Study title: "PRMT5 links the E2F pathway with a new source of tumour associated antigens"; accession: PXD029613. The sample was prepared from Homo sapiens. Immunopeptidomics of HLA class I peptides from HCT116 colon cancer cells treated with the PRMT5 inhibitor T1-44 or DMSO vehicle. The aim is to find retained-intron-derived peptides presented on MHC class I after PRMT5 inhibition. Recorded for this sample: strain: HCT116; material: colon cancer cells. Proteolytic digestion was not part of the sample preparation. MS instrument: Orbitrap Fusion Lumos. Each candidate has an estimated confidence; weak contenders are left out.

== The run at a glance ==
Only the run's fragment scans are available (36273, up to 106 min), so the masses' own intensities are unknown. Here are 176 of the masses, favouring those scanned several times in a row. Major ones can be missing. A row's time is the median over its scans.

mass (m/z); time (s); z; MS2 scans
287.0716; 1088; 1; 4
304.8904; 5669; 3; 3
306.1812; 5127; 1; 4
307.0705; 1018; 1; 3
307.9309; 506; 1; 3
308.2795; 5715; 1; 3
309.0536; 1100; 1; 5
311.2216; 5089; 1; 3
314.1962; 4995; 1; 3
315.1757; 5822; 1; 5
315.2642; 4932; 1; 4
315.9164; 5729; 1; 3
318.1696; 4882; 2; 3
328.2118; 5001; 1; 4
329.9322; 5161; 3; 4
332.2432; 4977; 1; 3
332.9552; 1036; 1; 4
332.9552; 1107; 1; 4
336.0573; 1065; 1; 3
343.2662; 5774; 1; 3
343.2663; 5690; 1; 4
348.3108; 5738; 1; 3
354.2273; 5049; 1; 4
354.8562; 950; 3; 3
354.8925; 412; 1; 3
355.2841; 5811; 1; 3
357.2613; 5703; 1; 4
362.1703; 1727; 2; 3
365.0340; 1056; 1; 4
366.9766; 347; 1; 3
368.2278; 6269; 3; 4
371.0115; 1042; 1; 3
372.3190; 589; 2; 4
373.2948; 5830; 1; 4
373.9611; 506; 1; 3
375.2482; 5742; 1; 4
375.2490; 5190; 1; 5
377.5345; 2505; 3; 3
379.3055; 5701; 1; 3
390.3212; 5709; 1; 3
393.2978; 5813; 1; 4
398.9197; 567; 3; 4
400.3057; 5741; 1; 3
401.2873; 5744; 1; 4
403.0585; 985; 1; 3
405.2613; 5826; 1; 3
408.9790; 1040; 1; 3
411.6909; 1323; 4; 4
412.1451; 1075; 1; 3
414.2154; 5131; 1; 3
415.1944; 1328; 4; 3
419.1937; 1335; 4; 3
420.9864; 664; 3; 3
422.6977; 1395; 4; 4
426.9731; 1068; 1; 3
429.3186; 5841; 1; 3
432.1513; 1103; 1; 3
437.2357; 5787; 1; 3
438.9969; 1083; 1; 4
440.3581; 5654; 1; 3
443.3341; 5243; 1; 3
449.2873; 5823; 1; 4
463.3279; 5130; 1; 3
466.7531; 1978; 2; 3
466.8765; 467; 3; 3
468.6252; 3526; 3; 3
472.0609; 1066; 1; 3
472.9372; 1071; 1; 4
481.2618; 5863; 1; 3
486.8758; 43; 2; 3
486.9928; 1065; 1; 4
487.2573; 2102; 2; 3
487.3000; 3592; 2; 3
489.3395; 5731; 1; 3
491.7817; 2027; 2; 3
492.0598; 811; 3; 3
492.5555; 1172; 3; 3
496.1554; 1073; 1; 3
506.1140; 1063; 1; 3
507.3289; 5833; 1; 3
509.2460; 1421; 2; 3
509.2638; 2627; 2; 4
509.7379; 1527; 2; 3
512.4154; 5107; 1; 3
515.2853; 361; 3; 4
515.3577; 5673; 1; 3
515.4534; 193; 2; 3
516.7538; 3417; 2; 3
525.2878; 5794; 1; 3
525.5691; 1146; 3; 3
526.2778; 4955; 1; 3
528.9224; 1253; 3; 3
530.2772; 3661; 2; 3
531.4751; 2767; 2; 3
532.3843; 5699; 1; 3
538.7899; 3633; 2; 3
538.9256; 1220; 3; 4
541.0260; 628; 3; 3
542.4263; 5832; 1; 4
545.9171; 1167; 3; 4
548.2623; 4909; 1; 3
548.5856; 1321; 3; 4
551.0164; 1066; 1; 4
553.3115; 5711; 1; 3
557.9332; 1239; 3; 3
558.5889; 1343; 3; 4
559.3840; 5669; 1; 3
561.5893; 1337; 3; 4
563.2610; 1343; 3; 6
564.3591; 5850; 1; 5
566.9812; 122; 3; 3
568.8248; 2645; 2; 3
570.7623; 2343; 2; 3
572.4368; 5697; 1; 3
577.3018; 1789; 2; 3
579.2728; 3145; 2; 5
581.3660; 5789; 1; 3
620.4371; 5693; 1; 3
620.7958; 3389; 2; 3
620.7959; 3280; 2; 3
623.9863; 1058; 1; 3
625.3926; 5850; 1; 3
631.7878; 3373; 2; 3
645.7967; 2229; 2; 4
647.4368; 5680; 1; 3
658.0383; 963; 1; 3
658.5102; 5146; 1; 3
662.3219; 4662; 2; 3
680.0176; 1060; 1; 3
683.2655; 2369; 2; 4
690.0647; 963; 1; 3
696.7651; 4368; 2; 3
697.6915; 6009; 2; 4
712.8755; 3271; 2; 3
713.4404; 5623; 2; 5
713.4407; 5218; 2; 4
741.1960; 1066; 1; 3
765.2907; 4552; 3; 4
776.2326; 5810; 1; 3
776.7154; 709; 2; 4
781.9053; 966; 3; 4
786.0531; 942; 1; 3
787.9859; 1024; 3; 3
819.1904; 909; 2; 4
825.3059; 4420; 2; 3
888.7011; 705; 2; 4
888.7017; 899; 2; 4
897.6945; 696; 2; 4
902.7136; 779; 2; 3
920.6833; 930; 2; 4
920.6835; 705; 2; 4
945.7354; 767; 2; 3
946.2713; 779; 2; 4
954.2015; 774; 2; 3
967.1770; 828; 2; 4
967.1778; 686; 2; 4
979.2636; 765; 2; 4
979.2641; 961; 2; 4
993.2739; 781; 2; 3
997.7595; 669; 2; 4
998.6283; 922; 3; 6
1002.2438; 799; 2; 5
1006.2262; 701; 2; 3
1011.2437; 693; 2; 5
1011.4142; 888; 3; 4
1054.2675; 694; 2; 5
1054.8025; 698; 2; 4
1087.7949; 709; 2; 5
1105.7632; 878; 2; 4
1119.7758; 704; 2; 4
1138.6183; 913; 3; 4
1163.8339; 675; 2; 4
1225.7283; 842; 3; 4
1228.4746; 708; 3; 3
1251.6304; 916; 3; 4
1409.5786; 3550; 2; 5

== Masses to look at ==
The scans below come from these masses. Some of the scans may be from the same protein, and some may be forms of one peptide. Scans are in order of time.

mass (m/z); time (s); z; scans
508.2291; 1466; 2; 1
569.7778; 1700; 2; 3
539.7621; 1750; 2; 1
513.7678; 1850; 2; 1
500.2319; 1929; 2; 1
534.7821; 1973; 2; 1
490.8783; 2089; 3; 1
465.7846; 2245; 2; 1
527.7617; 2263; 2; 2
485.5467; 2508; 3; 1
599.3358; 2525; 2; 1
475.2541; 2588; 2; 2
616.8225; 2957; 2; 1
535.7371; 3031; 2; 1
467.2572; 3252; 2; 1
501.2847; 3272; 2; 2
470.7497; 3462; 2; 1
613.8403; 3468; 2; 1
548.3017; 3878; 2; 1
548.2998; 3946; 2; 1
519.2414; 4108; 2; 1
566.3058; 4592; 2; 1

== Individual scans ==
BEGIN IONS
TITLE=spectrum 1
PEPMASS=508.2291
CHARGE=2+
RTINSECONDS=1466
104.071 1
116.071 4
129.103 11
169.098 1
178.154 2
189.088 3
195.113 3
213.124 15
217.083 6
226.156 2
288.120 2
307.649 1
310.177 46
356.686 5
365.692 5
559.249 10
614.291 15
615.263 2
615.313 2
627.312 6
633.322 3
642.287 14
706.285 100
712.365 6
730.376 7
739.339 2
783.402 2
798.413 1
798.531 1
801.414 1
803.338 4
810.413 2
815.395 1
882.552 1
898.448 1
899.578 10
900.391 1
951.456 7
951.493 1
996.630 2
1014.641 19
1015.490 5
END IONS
Match: REESGM(ox)PPP
Match confidence: 99%
Other possibilities: none in contention
Assigned peaks: y1 = 116.071, y2 = 213.124, y3 = 310.177, b5 = 559.249, b6 = 706.285, b7 = 803.338, b8 = 900.391, y2-18 = 195.113, b6-64 = 642.287, b7-64 = 739.339, int. ES-28 = 189.088, int. ES = 217.083

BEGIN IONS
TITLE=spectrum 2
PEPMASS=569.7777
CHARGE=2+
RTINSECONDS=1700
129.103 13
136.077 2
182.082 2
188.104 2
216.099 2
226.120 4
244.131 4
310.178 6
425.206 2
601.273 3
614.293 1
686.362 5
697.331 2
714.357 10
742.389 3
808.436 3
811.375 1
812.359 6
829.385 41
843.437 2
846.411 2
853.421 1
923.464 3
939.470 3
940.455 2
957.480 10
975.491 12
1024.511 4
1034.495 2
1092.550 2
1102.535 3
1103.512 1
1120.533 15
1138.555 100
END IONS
Match: NTDRNIDKY
Match confidence: 99%
Other possibilities: none in contention
Assigned peaks: y1 = 182.082, y2 = 310.178, y3 = 425.206, y6 = 808.436, y7 = 923.464, y8 = 1024.511, b2 = 216.099, b5 = 601.273, b6 = 714.357, b7 = 829.385, b8 = 957.480, b6-17 = 697.331, b7-18 = 811.375, b7-17 = 812.359, b8-18 = 939.470, b8-17 = 940.455, a2 = 188.104, a6 = 686.362, precursor = 1138.555, imm Y = 136.077

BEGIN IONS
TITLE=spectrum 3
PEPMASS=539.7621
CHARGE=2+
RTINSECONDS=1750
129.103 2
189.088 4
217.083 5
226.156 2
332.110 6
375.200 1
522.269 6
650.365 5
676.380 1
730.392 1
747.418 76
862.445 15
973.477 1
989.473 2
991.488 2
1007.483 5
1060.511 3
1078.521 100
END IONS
Match: SEDPKFREA
Match confidence: 99%
Other possibilities: none in contention
Assigned peaks: y3 = 375.200, y4 = 522.269, y5 = 650.365, y6 = 747.418, y7 = 862.445, y8 = 991.488, b2 = 217.083, b3 = 332.110, b8 = 989.473, y6-17 = 730.392, y8-18 = 973.477, a2 = 189.088, precursor = 1078.521, int. PK = 226.156

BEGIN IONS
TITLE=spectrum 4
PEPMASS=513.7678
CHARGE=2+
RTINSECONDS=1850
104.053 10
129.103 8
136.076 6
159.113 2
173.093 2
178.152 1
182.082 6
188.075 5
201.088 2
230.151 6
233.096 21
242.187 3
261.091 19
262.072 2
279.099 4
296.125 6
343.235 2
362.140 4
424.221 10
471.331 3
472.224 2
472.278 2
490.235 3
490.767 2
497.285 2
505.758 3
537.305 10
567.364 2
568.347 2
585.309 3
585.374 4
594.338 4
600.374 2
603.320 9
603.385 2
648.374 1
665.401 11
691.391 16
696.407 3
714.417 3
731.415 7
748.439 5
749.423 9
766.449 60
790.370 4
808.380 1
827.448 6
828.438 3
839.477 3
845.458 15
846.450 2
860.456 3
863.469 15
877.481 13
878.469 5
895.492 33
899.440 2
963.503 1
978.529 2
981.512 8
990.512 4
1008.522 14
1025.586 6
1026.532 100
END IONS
Match: METKIKNY
Match confidence: 99%
Other possibilities: none in contention
Assigned peaks: y1 = 182.082, y2 = 296.125, y3 = 424.221, y4 = 537.305, y5 = 665.401, y6 = 766.449, y7 = 895.492, b2 = 261.091, b3 = 362.140, b4 = 490.235, b5 = 603.320, b6 = 731.415, b7 = 845.458, y2-17 = 279.099, y5-17 = 648.374, y6-18 = 748.439, y6-17 = 749.423, y7-18 = 877.481, y7-17 = 878.469, b4-18 = 472.224, b5-18 = 585.309, b7-18 = 827.448, b7-17 = 828.438, a2 = 233.096, precursor = 1026.532, int. TK = 230.151, int. KI = 242.187, int. TKI = 343.235, int. TKIK = 471.331, int. ETKI = 472.278, imm M = 104.053, imm Y = 136.076

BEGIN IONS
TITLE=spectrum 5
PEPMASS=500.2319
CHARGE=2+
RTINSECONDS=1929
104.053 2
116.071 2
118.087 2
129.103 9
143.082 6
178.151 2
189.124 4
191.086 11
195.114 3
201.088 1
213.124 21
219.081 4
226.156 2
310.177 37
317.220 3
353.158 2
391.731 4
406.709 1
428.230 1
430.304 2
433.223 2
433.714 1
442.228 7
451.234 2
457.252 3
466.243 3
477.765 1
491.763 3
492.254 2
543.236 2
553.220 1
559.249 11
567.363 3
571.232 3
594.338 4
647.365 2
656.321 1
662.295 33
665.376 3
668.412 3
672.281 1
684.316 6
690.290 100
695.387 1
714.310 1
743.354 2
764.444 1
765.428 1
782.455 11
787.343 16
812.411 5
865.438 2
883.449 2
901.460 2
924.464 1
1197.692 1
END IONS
Relative to scan 1, this peptide measures about 15.99 Da lighter. The peaks in common include scan 1's b5, y1, y2 and y3. Shifted by that mass: that scan's b6 to 690.290, b7 to 787.343.
Match: REESGMPPP
Match confidence: 99%
Other possibilities: none in contention
Assigned peaks: y1 = 116.071, y2 = 213.124, y3 = 310.177, y7 = 714.310, b5 = 559.249, b6 = 690.290, b7 = 787.343, y2-18 = 195.114, b6-18 = 672.281, a6 = 662.295, imm M = 104.053
Another precursor seems to contribute: SMNTHLKAV/2 at m/z 500.77, with y1 = 118.087, y2 = 189.124, b2 = 219.081, y3 = 317.220, y4 = 430.304, y5 = 567.363, b5 = 571.232, y6 = 668.412, b6 = 684.316, y7 = 782.455, b7 = 812.411, b8 = 883.449

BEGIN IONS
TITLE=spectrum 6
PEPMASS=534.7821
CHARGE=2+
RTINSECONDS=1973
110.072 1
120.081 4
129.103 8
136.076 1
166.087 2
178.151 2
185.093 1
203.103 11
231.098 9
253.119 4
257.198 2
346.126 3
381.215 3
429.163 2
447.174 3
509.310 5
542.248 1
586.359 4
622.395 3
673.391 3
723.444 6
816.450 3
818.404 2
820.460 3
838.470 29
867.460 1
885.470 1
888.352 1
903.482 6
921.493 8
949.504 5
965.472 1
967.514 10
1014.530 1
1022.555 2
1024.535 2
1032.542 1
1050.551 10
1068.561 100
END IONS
Match: TEDTIKKSF
Match confidence: 99%
Other possibilities: none in contention
Assigned peaks: y1 = 166.087, y2 = 253.119, y3 = 381.215, y4 = 509.310, y5 = 622.395, y6 = 723.444, y7 = 838.470, y8 = 967.514, b2 = 231.098, b3 = 346.126, b4 = 447.174, b7 = 816.450, b8 = 903.482, y7-18 = 820.460, y8-18 = 949.504, b4-18 = 429.163, b5-18 = 542.248, b8-18 = 885.470, a2 = 203.103, precursor = 1068.561, int. KK = 257.198, imm F = 120.081

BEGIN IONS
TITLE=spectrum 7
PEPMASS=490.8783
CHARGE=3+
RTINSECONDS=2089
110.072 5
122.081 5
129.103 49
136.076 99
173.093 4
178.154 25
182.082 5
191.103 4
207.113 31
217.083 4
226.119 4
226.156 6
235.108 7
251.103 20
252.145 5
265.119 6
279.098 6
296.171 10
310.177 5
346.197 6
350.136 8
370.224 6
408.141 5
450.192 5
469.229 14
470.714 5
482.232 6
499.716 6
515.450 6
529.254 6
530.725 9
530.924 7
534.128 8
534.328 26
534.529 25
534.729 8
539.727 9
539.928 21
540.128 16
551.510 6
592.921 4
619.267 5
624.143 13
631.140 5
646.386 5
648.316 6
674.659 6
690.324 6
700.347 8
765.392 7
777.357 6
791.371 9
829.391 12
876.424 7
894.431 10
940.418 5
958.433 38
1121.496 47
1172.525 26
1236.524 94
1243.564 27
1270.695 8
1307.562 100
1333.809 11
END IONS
Match: YADYEESRM(ox)KY
Match confidence: 99%
Other possibilities: none in contention
Assigned peaks: y1 = 182.082, y2 = 310.177, y5 = 700.347, y6 = 829.391, y7 = 958.433, y8 = 1121.496, y9 = 1236.524, y10 = 1307.562, b2 = 235.108, b3 = 350.136, y6-64 = 765.392, y7-64 = 894.431, y7-18 = 940.418, y7-18^2 = 470.714, y9-64 = 1172.525, y10-64 = 1243.564, a2 = 207.113, int. ES = 217.083, int. DY-28 = 251.103, int. DY = 279.098, int. DYE = 408.141, imm Y = 136.076

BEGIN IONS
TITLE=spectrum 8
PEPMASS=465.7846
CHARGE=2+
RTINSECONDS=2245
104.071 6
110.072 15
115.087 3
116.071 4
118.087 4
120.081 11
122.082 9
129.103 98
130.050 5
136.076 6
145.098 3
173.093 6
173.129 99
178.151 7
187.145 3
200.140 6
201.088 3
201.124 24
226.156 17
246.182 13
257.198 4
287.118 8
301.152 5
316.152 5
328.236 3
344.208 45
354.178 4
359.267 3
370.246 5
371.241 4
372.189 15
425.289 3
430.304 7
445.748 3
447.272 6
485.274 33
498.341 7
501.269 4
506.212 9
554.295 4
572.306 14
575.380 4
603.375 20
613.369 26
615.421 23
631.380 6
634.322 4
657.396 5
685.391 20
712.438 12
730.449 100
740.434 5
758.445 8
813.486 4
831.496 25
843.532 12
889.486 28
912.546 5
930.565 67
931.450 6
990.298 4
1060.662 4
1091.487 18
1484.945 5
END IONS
Match: SLDGKAIKV
Match confidence: 99%
Other possibilities: none in contention
Assigned peaks: y1 = 118.087, y2 = 246.182, y3 = 359.267, y4 = 430.304, y6 = 615.421, y7 = 730.449, y8 = 843.532, b2 = 201.124, b3 = 316.152, b5 = 501.269, b6 = 572.306, b7 = 685.391, b8 = 813.486, y7-18 = 712.438, b6-18 = 554.295, a2 = 173.129, a7 = 657.396, precursor = 930.565, int. DGK = 301.152, int. GKAI = 370.246, int. DGKA = 372.189

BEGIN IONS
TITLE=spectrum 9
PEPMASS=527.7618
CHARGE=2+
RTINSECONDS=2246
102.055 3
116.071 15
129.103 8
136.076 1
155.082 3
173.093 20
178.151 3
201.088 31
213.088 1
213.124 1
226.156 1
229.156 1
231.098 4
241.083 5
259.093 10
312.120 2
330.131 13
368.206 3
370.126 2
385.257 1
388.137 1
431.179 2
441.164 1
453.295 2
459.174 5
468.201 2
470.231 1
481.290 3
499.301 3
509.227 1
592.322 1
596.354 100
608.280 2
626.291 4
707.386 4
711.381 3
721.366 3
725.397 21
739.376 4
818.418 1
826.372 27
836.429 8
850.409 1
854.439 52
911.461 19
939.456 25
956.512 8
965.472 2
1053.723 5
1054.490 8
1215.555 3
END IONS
Match: AEEEPNRIP
Match confidence: 99%
Other possibilities: none in contention
Assigned peaks: y1 = 116.071, y2 = 229.156, y3 = 385.257, y4 = 499.301, y5 = 596.354, y6 = 725.397, y7 = 854.439, b2 = 201.088, b3 = 330.131, b4 = 459.174, b7 = 826.372, b8 = 939.456, b8^2 = 470.231, y4-18 = 481.290, y6-18 = 707.386, y7-18 = 836.429, y8-18 = 965.472, b3-18 = 312.120, b4-18 = 441.164, a2 = 173.093, a4 = 431.179, a8 = 911.461, int. EE-28 = 231.098, int. EE-18 = 241.083, int. EE = 259.093, int. PNR = 368.206, int. EEE-18 = 370.126, int. EEE = 388.137, imm E = 102.055

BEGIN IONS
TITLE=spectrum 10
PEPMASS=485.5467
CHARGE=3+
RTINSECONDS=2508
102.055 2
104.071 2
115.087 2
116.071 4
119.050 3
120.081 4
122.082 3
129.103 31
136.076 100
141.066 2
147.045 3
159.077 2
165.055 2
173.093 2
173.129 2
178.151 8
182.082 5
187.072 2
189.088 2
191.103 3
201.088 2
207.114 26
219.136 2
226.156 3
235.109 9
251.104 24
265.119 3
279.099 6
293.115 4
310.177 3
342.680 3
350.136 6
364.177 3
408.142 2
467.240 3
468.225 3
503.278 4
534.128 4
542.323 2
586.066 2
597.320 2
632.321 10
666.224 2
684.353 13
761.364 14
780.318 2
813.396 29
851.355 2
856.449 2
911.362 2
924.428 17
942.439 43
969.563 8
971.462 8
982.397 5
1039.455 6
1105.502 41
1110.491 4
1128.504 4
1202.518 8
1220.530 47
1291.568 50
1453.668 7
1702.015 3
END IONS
Against scan 7, the neutral mass is about 15.99 Da lighter. Recurring here: that scan's b2, b3, y1 and y2. Shifted by that mass: that scan's y5 to 684.353, y6 to 813.396, y7 to 942.439, y8 to 1105.502, y9 to 1220.530.
Match: YADYEESRMKY
Match confidence: 99%
Other possibilities: none in contention
Assigned peaks: y1 = 182.082, y2 = 310.177, y4 = 597.320, y5 = 684.353, y5^2 = 342.680, y6 = 813.396, y7 = 942.439, y8 = 1105.502, y9 = 1220.530, y10 = 1291.568, b2 = 235.109, b3 = 350.136, y7-18 = 924.428, y9-18 = 1202.518, a2 = 207.114, int. AD-28 = 159.077, int. AD = 187.072, int. DY-28 = 251.104, int. YE-28 = 265.119, int. DY = 279.099, int. YE = 293.115, int. DYE = 408.142, int. SRMK = 503.278, imm E = 102.055, imm Y = 136.076

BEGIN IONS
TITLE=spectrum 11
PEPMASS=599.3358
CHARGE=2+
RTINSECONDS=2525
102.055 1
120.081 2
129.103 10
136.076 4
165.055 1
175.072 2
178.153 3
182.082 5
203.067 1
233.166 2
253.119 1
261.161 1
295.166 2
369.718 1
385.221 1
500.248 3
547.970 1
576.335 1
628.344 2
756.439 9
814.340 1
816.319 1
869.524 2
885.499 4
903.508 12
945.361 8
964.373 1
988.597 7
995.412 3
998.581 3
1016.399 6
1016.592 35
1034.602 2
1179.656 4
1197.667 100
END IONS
Match: RLDDKKFLY
Match confidence: 99%
Other possibilities: none in contention
Assigned peaks: y1 = 182.082, y2 = 295.166, b3 = 385.221, b4 = 500.248, b5 = 628.344, b6 = 756.439, b7 = 903.508, b8 = 1016.592, b6-18^2 = 369.718, b7-18 = 885.499, b8-18 = 998.581, a8 = 988.597, precursor = 1197.667, imm F = 120.081, imm Y = 136.076

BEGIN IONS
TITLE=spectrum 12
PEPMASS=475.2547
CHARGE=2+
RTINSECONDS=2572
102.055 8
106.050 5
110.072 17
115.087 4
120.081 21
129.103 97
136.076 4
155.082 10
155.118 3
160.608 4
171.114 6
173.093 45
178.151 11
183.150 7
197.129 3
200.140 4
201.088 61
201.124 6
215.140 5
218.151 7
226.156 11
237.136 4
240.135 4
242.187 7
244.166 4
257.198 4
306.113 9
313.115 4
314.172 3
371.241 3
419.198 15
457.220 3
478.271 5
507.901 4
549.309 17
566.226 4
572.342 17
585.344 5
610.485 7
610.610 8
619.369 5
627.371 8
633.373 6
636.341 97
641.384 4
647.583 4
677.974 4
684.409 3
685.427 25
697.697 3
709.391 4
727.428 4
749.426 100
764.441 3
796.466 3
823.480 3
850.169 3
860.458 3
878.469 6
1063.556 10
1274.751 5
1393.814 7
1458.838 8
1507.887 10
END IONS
Match: AEISAM(ox)LKA
Match confidence: 99%
Other possibilities: none in contention
Assigned peaks: y2 = 218.151, y4 = 478.271, y5 = 549.309, y6 = 636.341, y7 = 749.426, y8 = 878.469, b2 = 201.088, b3 = 314.172, b8 = 860.458, y2-18 = 200.140, y2-17 = 201.124, y6-64 = 572.342, y7-64 = 685.427, a2 = 173.093, int. LK = 242.187, int. SAM(ox) = 306.113, int. ISAM(ox) = 419.198, imm E = 102.055

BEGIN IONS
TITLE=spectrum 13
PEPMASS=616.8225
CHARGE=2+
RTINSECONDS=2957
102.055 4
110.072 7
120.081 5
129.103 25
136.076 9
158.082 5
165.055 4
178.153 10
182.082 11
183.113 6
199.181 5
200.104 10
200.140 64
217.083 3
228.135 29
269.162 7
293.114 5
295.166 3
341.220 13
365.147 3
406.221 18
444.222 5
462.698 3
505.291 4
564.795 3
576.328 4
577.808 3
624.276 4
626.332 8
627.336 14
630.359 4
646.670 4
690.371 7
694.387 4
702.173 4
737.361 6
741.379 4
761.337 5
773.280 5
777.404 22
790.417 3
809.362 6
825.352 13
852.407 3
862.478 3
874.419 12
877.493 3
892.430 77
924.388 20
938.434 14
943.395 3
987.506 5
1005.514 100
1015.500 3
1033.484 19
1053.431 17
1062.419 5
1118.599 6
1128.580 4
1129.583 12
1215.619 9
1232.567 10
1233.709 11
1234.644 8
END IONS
Match: NLLDSNAVHHI
Match confidence: 99%
Other possibilities: none in contention
Assigned peaks: y2 = 269.162, y3 = 406.221, y4 = 505.291, y5 = 576.328, y6 = 690.371, y7 = 777.404, y8 = 892.430, y9 = 1005.514, y10 = 1118.599, b2 = 228.135, b3 = 341.220, y8-18 = 874.419, y9-18 = 987.506, a2 = 200.140, imm H = 110.072

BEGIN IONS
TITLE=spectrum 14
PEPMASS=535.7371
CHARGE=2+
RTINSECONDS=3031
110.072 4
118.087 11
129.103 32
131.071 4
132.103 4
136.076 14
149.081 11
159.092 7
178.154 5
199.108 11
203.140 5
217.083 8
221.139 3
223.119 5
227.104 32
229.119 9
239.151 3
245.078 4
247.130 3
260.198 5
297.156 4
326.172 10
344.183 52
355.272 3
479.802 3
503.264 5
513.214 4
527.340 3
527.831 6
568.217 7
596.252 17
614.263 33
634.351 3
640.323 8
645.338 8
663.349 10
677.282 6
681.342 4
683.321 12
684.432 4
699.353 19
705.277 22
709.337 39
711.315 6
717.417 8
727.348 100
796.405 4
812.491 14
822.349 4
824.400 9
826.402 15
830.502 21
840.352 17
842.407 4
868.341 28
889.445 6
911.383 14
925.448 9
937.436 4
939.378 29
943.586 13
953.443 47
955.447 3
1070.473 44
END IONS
Match: DEWHHYAL
Match confidence: 99%
Other possibilities: none in contention
Assigned peaks: y1 = 132.103, y2 = 203.140, y4 = 503.264, y5 = 640.323, y6 = 826.402, y7 = 955.447, b2 = 245.078, b4 = 568.217, b5 = 705.277, b6 = 868.341, b7 = 939.378, y7-18 = 937.436, a2 = 217.083, a5 = 677.282, a7 = 911.383, precursor = 1070.473, imm H = 110.072, imm Y = 136.076, imm W = 159.092
Another precursor seems to contribute: KLISELQKL/2 at m/z 536.34, with y2 = 260.198, b3 = 355.272, b6 = 684.432, y6 = 717.417, b7 = 812.491, y7 = 830.502, y8 = 943.586

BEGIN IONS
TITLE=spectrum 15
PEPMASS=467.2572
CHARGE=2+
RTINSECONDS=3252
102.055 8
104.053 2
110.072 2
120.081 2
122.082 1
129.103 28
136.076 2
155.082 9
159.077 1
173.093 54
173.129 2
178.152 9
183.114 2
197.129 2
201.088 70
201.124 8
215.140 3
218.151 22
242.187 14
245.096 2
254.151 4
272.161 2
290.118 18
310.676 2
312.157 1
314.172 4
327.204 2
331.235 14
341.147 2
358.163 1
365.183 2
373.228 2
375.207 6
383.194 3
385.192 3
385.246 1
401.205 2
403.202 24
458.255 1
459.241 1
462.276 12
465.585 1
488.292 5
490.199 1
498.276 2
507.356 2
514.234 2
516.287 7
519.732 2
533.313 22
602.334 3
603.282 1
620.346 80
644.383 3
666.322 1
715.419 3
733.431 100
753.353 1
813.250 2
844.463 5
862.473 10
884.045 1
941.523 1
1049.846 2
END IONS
Compared with scan 12, this peptide measures about 16.00 Da lighter. Recurring here: that scan's b2, b3 and y2. Moved by the same mass: scan 12's b8 to 844.463, y4 to 462.276, y5 to 533.313, y6 to 620.346, y7 to 733.431.
Match: AEISAMLKA
Match confidence: 99%
Other possibilities: none in contention
Assigned peaks: y2 = 218.151, y3 = 331.235, y4 = 462.276, y5 = 533.313, y6 = 620.346, y6^2 = 310.676, y7 = 733.431, y8 = 862.473, b2 = 201.088, b3 = 314.172, b4 = 401.205, b6 = 603.282, b8 = 844.463, y2-17 = 201.124, y5-17 = 516.287, y6-18 = 602.334, y7-18 = 715.419, b4-18 = 383.194, a2 = 173.093, precursor-18^2 = 458.255, int. SA = 159.077, int. LK = 242.187, int. ISA-18 = 254.151, int. ISA = 272.161, int. SAM = 290.118, int. MLK = 373.228, int. ISAM = 403.202, imm E = 102.055, imm M = 104.053

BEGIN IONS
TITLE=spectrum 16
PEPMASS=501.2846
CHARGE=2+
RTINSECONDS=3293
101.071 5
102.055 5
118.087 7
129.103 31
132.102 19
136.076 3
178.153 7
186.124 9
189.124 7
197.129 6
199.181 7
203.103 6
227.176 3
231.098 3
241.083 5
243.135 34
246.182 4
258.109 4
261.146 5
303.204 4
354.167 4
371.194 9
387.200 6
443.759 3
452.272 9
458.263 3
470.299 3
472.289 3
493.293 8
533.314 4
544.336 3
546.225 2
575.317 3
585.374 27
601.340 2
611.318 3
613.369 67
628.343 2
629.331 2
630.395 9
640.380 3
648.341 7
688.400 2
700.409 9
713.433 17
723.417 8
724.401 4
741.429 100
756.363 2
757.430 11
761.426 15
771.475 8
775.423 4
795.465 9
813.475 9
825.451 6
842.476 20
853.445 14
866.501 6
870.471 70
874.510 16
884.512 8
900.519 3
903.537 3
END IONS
Match: TERLIQEL
Match confidence: 99%
Other possibilities: none in contention
Assigned peaks: y1 = 132.102, y2 = 261.146, y6 = 771.475, y7 = 900.519, b2 = 231.098, b3 = 387.200, b5 = 613.369, b6 = 741.429, b7 = 870.471, y2-18 = 243.135, y3-18 = 371.194, b6-18 = 723.417, b6-17 = 724.401, b7-17 = 853.445, a2 = 203.103, a5 = 585.374, a6 = 713.433, a7 = 842.476, int. LI-28 = 199.181, int. LI = 227.176, int. QE = 258.109, imm Q = 101.071, imm E = 102.055
Another precursor seems to contribute: KLLDMVGKV/2 at m/z 501.80, with y1 = 118.087, y2 = 246.182, y3 = 303.204, b4 = 470.299, y5 = 533.314, b5 = 601.340, y6 = 648.341, b6 = 700.409, b7 = 757.430, y7 = 761.426, y8 = 874.510

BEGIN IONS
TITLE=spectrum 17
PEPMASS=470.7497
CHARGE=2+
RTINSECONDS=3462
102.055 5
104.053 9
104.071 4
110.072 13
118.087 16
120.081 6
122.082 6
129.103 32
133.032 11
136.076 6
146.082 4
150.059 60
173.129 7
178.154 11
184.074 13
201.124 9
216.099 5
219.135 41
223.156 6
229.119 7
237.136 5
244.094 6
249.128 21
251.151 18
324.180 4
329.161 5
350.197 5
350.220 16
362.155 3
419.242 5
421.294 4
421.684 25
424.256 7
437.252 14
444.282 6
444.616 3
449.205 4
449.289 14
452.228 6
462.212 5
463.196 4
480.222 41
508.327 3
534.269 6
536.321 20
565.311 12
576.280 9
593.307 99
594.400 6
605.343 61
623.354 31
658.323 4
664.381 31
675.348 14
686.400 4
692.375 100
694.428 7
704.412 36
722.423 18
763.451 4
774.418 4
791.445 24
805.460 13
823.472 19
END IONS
Match: NEVHLVVM
Match confidence: 99%
Other possibilities: none in contention
Assigned peaks: y1 = 150.059, y2 = 249.128, b2 = 244.094, b4 = 480.222, b5 = 593.307, b6 = 692.375, b7 = 791.445, b4-18 = 462.212, b4-17 = 463.196, b5-17 = 576.280, b6-17 = 675.348, b7-17 = 774.418, a2 = 216.099, a4 = 452.228, a5 = 565.311, a6 = 664.381, a7 = 763.451, int. EV-28 = 201.124, int. HL-28 = 223.156, int. EV = 229.119, int. VH = 237.136, int. HL = 251.151, int. VHL = 350.220, int. VHLV = 449.289, imm E = 102.055, imm M = 104.053, imm H = 110.072

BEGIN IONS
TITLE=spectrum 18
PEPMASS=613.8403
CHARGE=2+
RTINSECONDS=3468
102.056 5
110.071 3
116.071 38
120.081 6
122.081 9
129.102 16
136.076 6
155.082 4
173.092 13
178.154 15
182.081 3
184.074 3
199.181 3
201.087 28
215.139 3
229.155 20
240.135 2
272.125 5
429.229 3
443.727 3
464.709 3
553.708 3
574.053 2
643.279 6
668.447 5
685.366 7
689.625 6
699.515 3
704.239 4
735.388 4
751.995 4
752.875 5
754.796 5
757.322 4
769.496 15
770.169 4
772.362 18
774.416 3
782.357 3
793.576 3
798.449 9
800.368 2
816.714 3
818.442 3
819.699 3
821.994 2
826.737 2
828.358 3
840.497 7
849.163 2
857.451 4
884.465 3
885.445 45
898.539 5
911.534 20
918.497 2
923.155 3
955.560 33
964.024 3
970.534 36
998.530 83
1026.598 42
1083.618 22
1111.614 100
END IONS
Match: AEAGETGRIILP
Match confidence: 99%
Other possibilities: none in contention
Assigned peaks: y1 = 116.071, y2 = 229.155, y6 = 668.447, y7 = 769.496, y8 = 898.539, y9 = 955.560, y10 = 1026.598, b2 = 201.087, b3 = 272.125, b8 = 772.362, b9 = 885.445, b10 = 998.530, b11 = 1111.614, a2 = 173.092, a9 = 857.451, a10 = 970.534, a11 = 1083.618, imm E = 102.056

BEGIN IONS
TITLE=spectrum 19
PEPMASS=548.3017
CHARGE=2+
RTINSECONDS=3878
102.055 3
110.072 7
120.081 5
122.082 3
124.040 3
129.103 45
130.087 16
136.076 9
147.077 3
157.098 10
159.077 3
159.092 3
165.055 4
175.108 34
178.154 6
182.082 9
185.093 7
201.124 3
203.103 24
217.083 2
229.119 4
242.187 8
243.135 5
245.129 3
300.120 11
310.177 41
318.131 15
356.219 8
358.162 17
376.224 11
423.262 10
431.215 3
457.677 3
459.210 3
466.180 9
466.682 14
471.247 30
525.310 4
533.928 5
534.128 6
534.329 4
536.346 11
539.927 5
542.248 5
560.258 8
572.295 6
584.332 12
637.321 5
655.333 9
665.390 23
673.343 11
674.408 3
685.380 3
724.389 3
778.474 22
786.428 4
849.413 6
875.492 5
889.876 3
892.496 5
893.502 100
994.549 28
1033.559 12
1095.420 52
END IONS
Match: TTDLELIKY
Match confidence: 99%
Other possibilities: none in contention
Assigned peaks: y1 = 182.082, y2 = 310.177, y3 = 423.262, y4 = 536.346, y5 = 665.390, y6 = 778.474, y7 = 893.502, y8 = 994.549, b2 = 203.103, b3 = 318.131, b4 = 431.215, b5 = 560.258, b6 = 673.343, b7 = 786.428, y7-18 = 875.492, b2-18 = 185.093, b3-18 = 300.120, b5-18 = 542.248, b6-18 = 655.333, a2 = 175.108, int. DL-28 = 201.124, int. TD = 217.083, int. DL = 229.119, int. IK = 242.187, int. LE = 243.135, int. LEL = 356.219, int. DLE = 358.162, int. TDLE = 459.210, int. DLEL = 471.247, imm E = 102.055, imm Y = 136.076

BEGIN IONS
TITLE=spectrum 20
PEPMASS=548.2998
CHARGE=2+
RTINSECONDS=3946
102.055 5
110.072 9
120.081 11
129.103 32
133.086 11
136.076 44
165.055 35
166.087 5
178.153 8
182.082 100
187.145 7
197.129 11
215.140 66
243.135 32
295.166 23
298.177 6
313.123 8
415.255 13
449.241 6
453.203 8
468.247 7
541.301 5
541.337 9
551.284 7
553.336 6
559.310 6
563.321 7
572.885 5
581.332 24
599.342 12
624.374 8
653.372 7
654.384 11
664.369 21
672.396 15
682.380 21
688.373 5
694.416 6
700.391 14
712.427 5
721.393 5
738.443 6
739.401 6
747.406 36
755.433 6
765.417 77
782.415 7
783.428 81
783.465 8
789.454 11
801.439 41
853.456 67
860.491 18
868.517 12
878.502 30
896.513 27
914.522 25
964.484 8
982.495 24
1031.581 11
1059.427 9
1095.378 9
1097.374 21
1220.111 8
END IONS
Match: ELDKLTTLY
Match confidence: 99%
Other possibilities: none in contention
Assigned peaks: y1 = 182.082, y2 = 295.166, y6 = 738.443, b2 = 243.135, b5 = 599.342, b6 = 700.391, b7 = 801.439, b8 = 914.522, b4-18 = 468.247, b5-18 = 581.332, b6-18 = 682.380, b7-18 = 783.428, b8-18 = 896.513, a1 = 102.055, a2 = 215.140, a6 = 672.396, imm Y = 136.076

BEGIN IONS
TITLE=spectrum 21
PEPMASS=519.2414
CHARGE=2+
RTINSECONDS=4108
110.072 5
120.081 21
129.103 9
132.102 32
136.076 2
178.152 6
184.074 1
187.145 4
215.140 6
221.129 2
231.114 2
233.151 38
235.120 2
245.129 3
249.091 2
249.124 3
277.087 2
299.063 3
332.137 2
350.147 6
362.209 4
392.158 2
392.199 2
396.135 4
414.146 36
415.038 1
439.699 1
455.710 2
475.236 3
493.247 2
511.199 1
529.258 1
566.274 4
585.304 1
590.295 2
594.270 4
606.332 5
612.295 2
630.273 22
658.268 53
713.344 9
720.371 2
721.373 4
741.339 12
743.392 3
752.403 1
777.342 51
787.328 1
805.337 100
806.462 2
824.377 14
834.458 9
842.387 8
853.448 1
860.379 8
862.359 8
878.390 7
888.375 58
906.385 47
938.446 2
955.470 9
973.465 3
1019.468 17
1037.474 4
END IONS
Match: M(ox)EHPFFTL
Match confidence: 99%
Other possibilities: none in contention
Assigned peaks: y1 = 132.102, y2 = 233.151, b2 = 277.087, b3 = 414.146, b4 = 511.199, b5 = 658.268, b6 = 805.337, b7 = 906.385, y2-18 = 215.140, y3-18 = 362.209, y5-18 = 606.332, y6-18 = 743.392, b3-64 = 350.147, b3-18 = 396.135, b5-64 = 594.270, b6-64 = 741.339, b6-18 = 787.328, b7-64 = 842.387, b7-18 = 888.375, a2 = 249.091, a5 = 630.273, a6 = 777.342, a7 = 878.390, precursor = 1037.474, int. FT-28 = 221.129, int. FT-18 = 231.114, int. HP = 235.120, int. PF = 245.129, int. FT = 249.124, int. PFF = 392.199, int. PFFT = 493.247, int. HPFF = 529.258, imm H = 110.072, imm F = 120.081

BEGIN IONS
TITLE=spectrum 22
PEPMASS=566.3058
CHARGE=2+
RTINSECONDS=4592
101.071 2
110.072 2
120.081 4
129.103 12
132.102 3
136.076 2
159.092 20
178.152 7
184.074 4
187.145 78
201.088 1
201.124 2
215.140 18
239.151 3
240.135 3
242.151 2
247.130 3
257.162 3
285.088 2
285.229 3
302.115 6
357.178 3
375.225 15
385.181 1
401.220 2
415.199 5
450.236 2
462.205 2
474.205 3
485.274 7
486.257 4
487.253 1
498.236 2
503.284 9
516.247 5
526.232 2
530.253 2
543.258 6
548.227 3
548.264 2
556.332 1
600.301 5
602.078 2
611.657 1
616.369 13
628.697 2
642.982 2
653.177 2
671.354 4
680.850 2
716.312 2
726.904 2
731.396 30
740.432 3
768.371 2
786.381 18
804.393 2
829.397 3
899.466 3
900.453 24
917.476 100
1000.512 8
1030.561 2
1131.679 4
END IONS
Match: TLWDIQKDL
Match confidence: 99%
Other possibilities: none in contention
Assigned peaks: y1 = 132.102, y2 = 247.130, y3 = 375.225, y4 = 503.284, y5 = 616.369, y6 = 731.396, y7 = 917.476, y8 = 1030.561, b2 = 215.140, b3 = 401.220, b4 = 516.247, b8 = 1000.512, y4-18 = 485.274, y4-17 = 486.257, y7-18 = 899.466, y7-17 = 900.453, y7-18^2 = 450.236, b4-18 = 498.236, a2 = 187.145, int. IQ = 242.151, int. QK = 257.162, int. WD = 302.115, int. DIQ = 357.178, int. LWD = 415.199, int. WDIQ = 543.258, imm Q = 101.071, imm W = 159.092

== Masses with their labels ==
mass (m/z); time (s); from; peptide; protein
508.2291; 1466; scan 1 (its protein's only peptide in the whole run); REESGM(ox)PPP; EXPH5 (rests on one peptide)
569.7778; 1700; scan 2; NTDRNIDKY; TASOR
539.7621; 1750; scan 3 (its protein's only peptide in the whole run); SEDPKFREA; VCL (rests on one peptide)
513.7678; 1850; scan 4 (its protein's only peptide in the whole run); METKIKNY; COX6B1 (rests on one peptide)
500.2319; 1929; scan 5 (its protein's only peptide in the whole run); REESGMPPP; EXPH5 (rests on one peptide)
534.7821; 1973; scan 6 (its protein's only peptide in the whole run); TEDTIKKSF; RBM47 (rests on one peptide)
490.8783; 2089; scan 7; YADYEESRM(ox)KY; CSTF3
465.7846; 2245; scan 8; SLDGKAIKV; RBMX (or a close relative)
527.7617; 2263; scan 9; AEEEPNRIP; MDC1
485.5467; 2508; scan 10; YADYEESRMKY; CSTF3
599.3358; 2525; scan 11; RLDDKKFLY; TASOR
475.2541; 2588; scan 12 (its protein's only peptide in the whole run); AEISAM(ox)LKA; POP1 (rests on one peptide)
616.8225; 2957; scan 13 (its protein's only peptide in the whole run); NLLDSNAVHHI; MAT2B (rests on one peptide)
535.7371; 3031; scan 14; DEWHHYAL; CLSTN3
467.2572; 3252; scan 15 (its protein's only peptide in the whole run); AEISAMLKA; POP1 (rests on one peptide)
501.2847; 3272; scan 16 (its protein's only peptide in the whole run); TERLIQEL; GET3 (rests on one peptide)
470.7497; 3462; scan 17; NEVHLVVM; UBR4
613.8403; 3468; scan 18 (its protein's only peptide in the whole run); AEAGETGRIILP; JMJD1C (rests on one peptide)
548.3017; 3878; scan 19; TTDLELIKY; MAD2L1
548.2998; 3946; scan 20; ELDKLTTLY; CDC42BPA
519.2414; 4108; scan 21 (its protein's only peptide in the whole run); M(ox)EHPFFTL; MAP2K3 (rests on one peptide)
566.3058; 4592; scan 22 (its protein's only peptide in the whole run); TLWDIQKDL; LDHB (rests on one peptide)

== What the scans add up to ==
- Scans 2 and 11: 2 peptides of Protein TASOR (TASOR, Q9UK61). These scans cover residues 346-354 and 581-589 of its 1670 residues.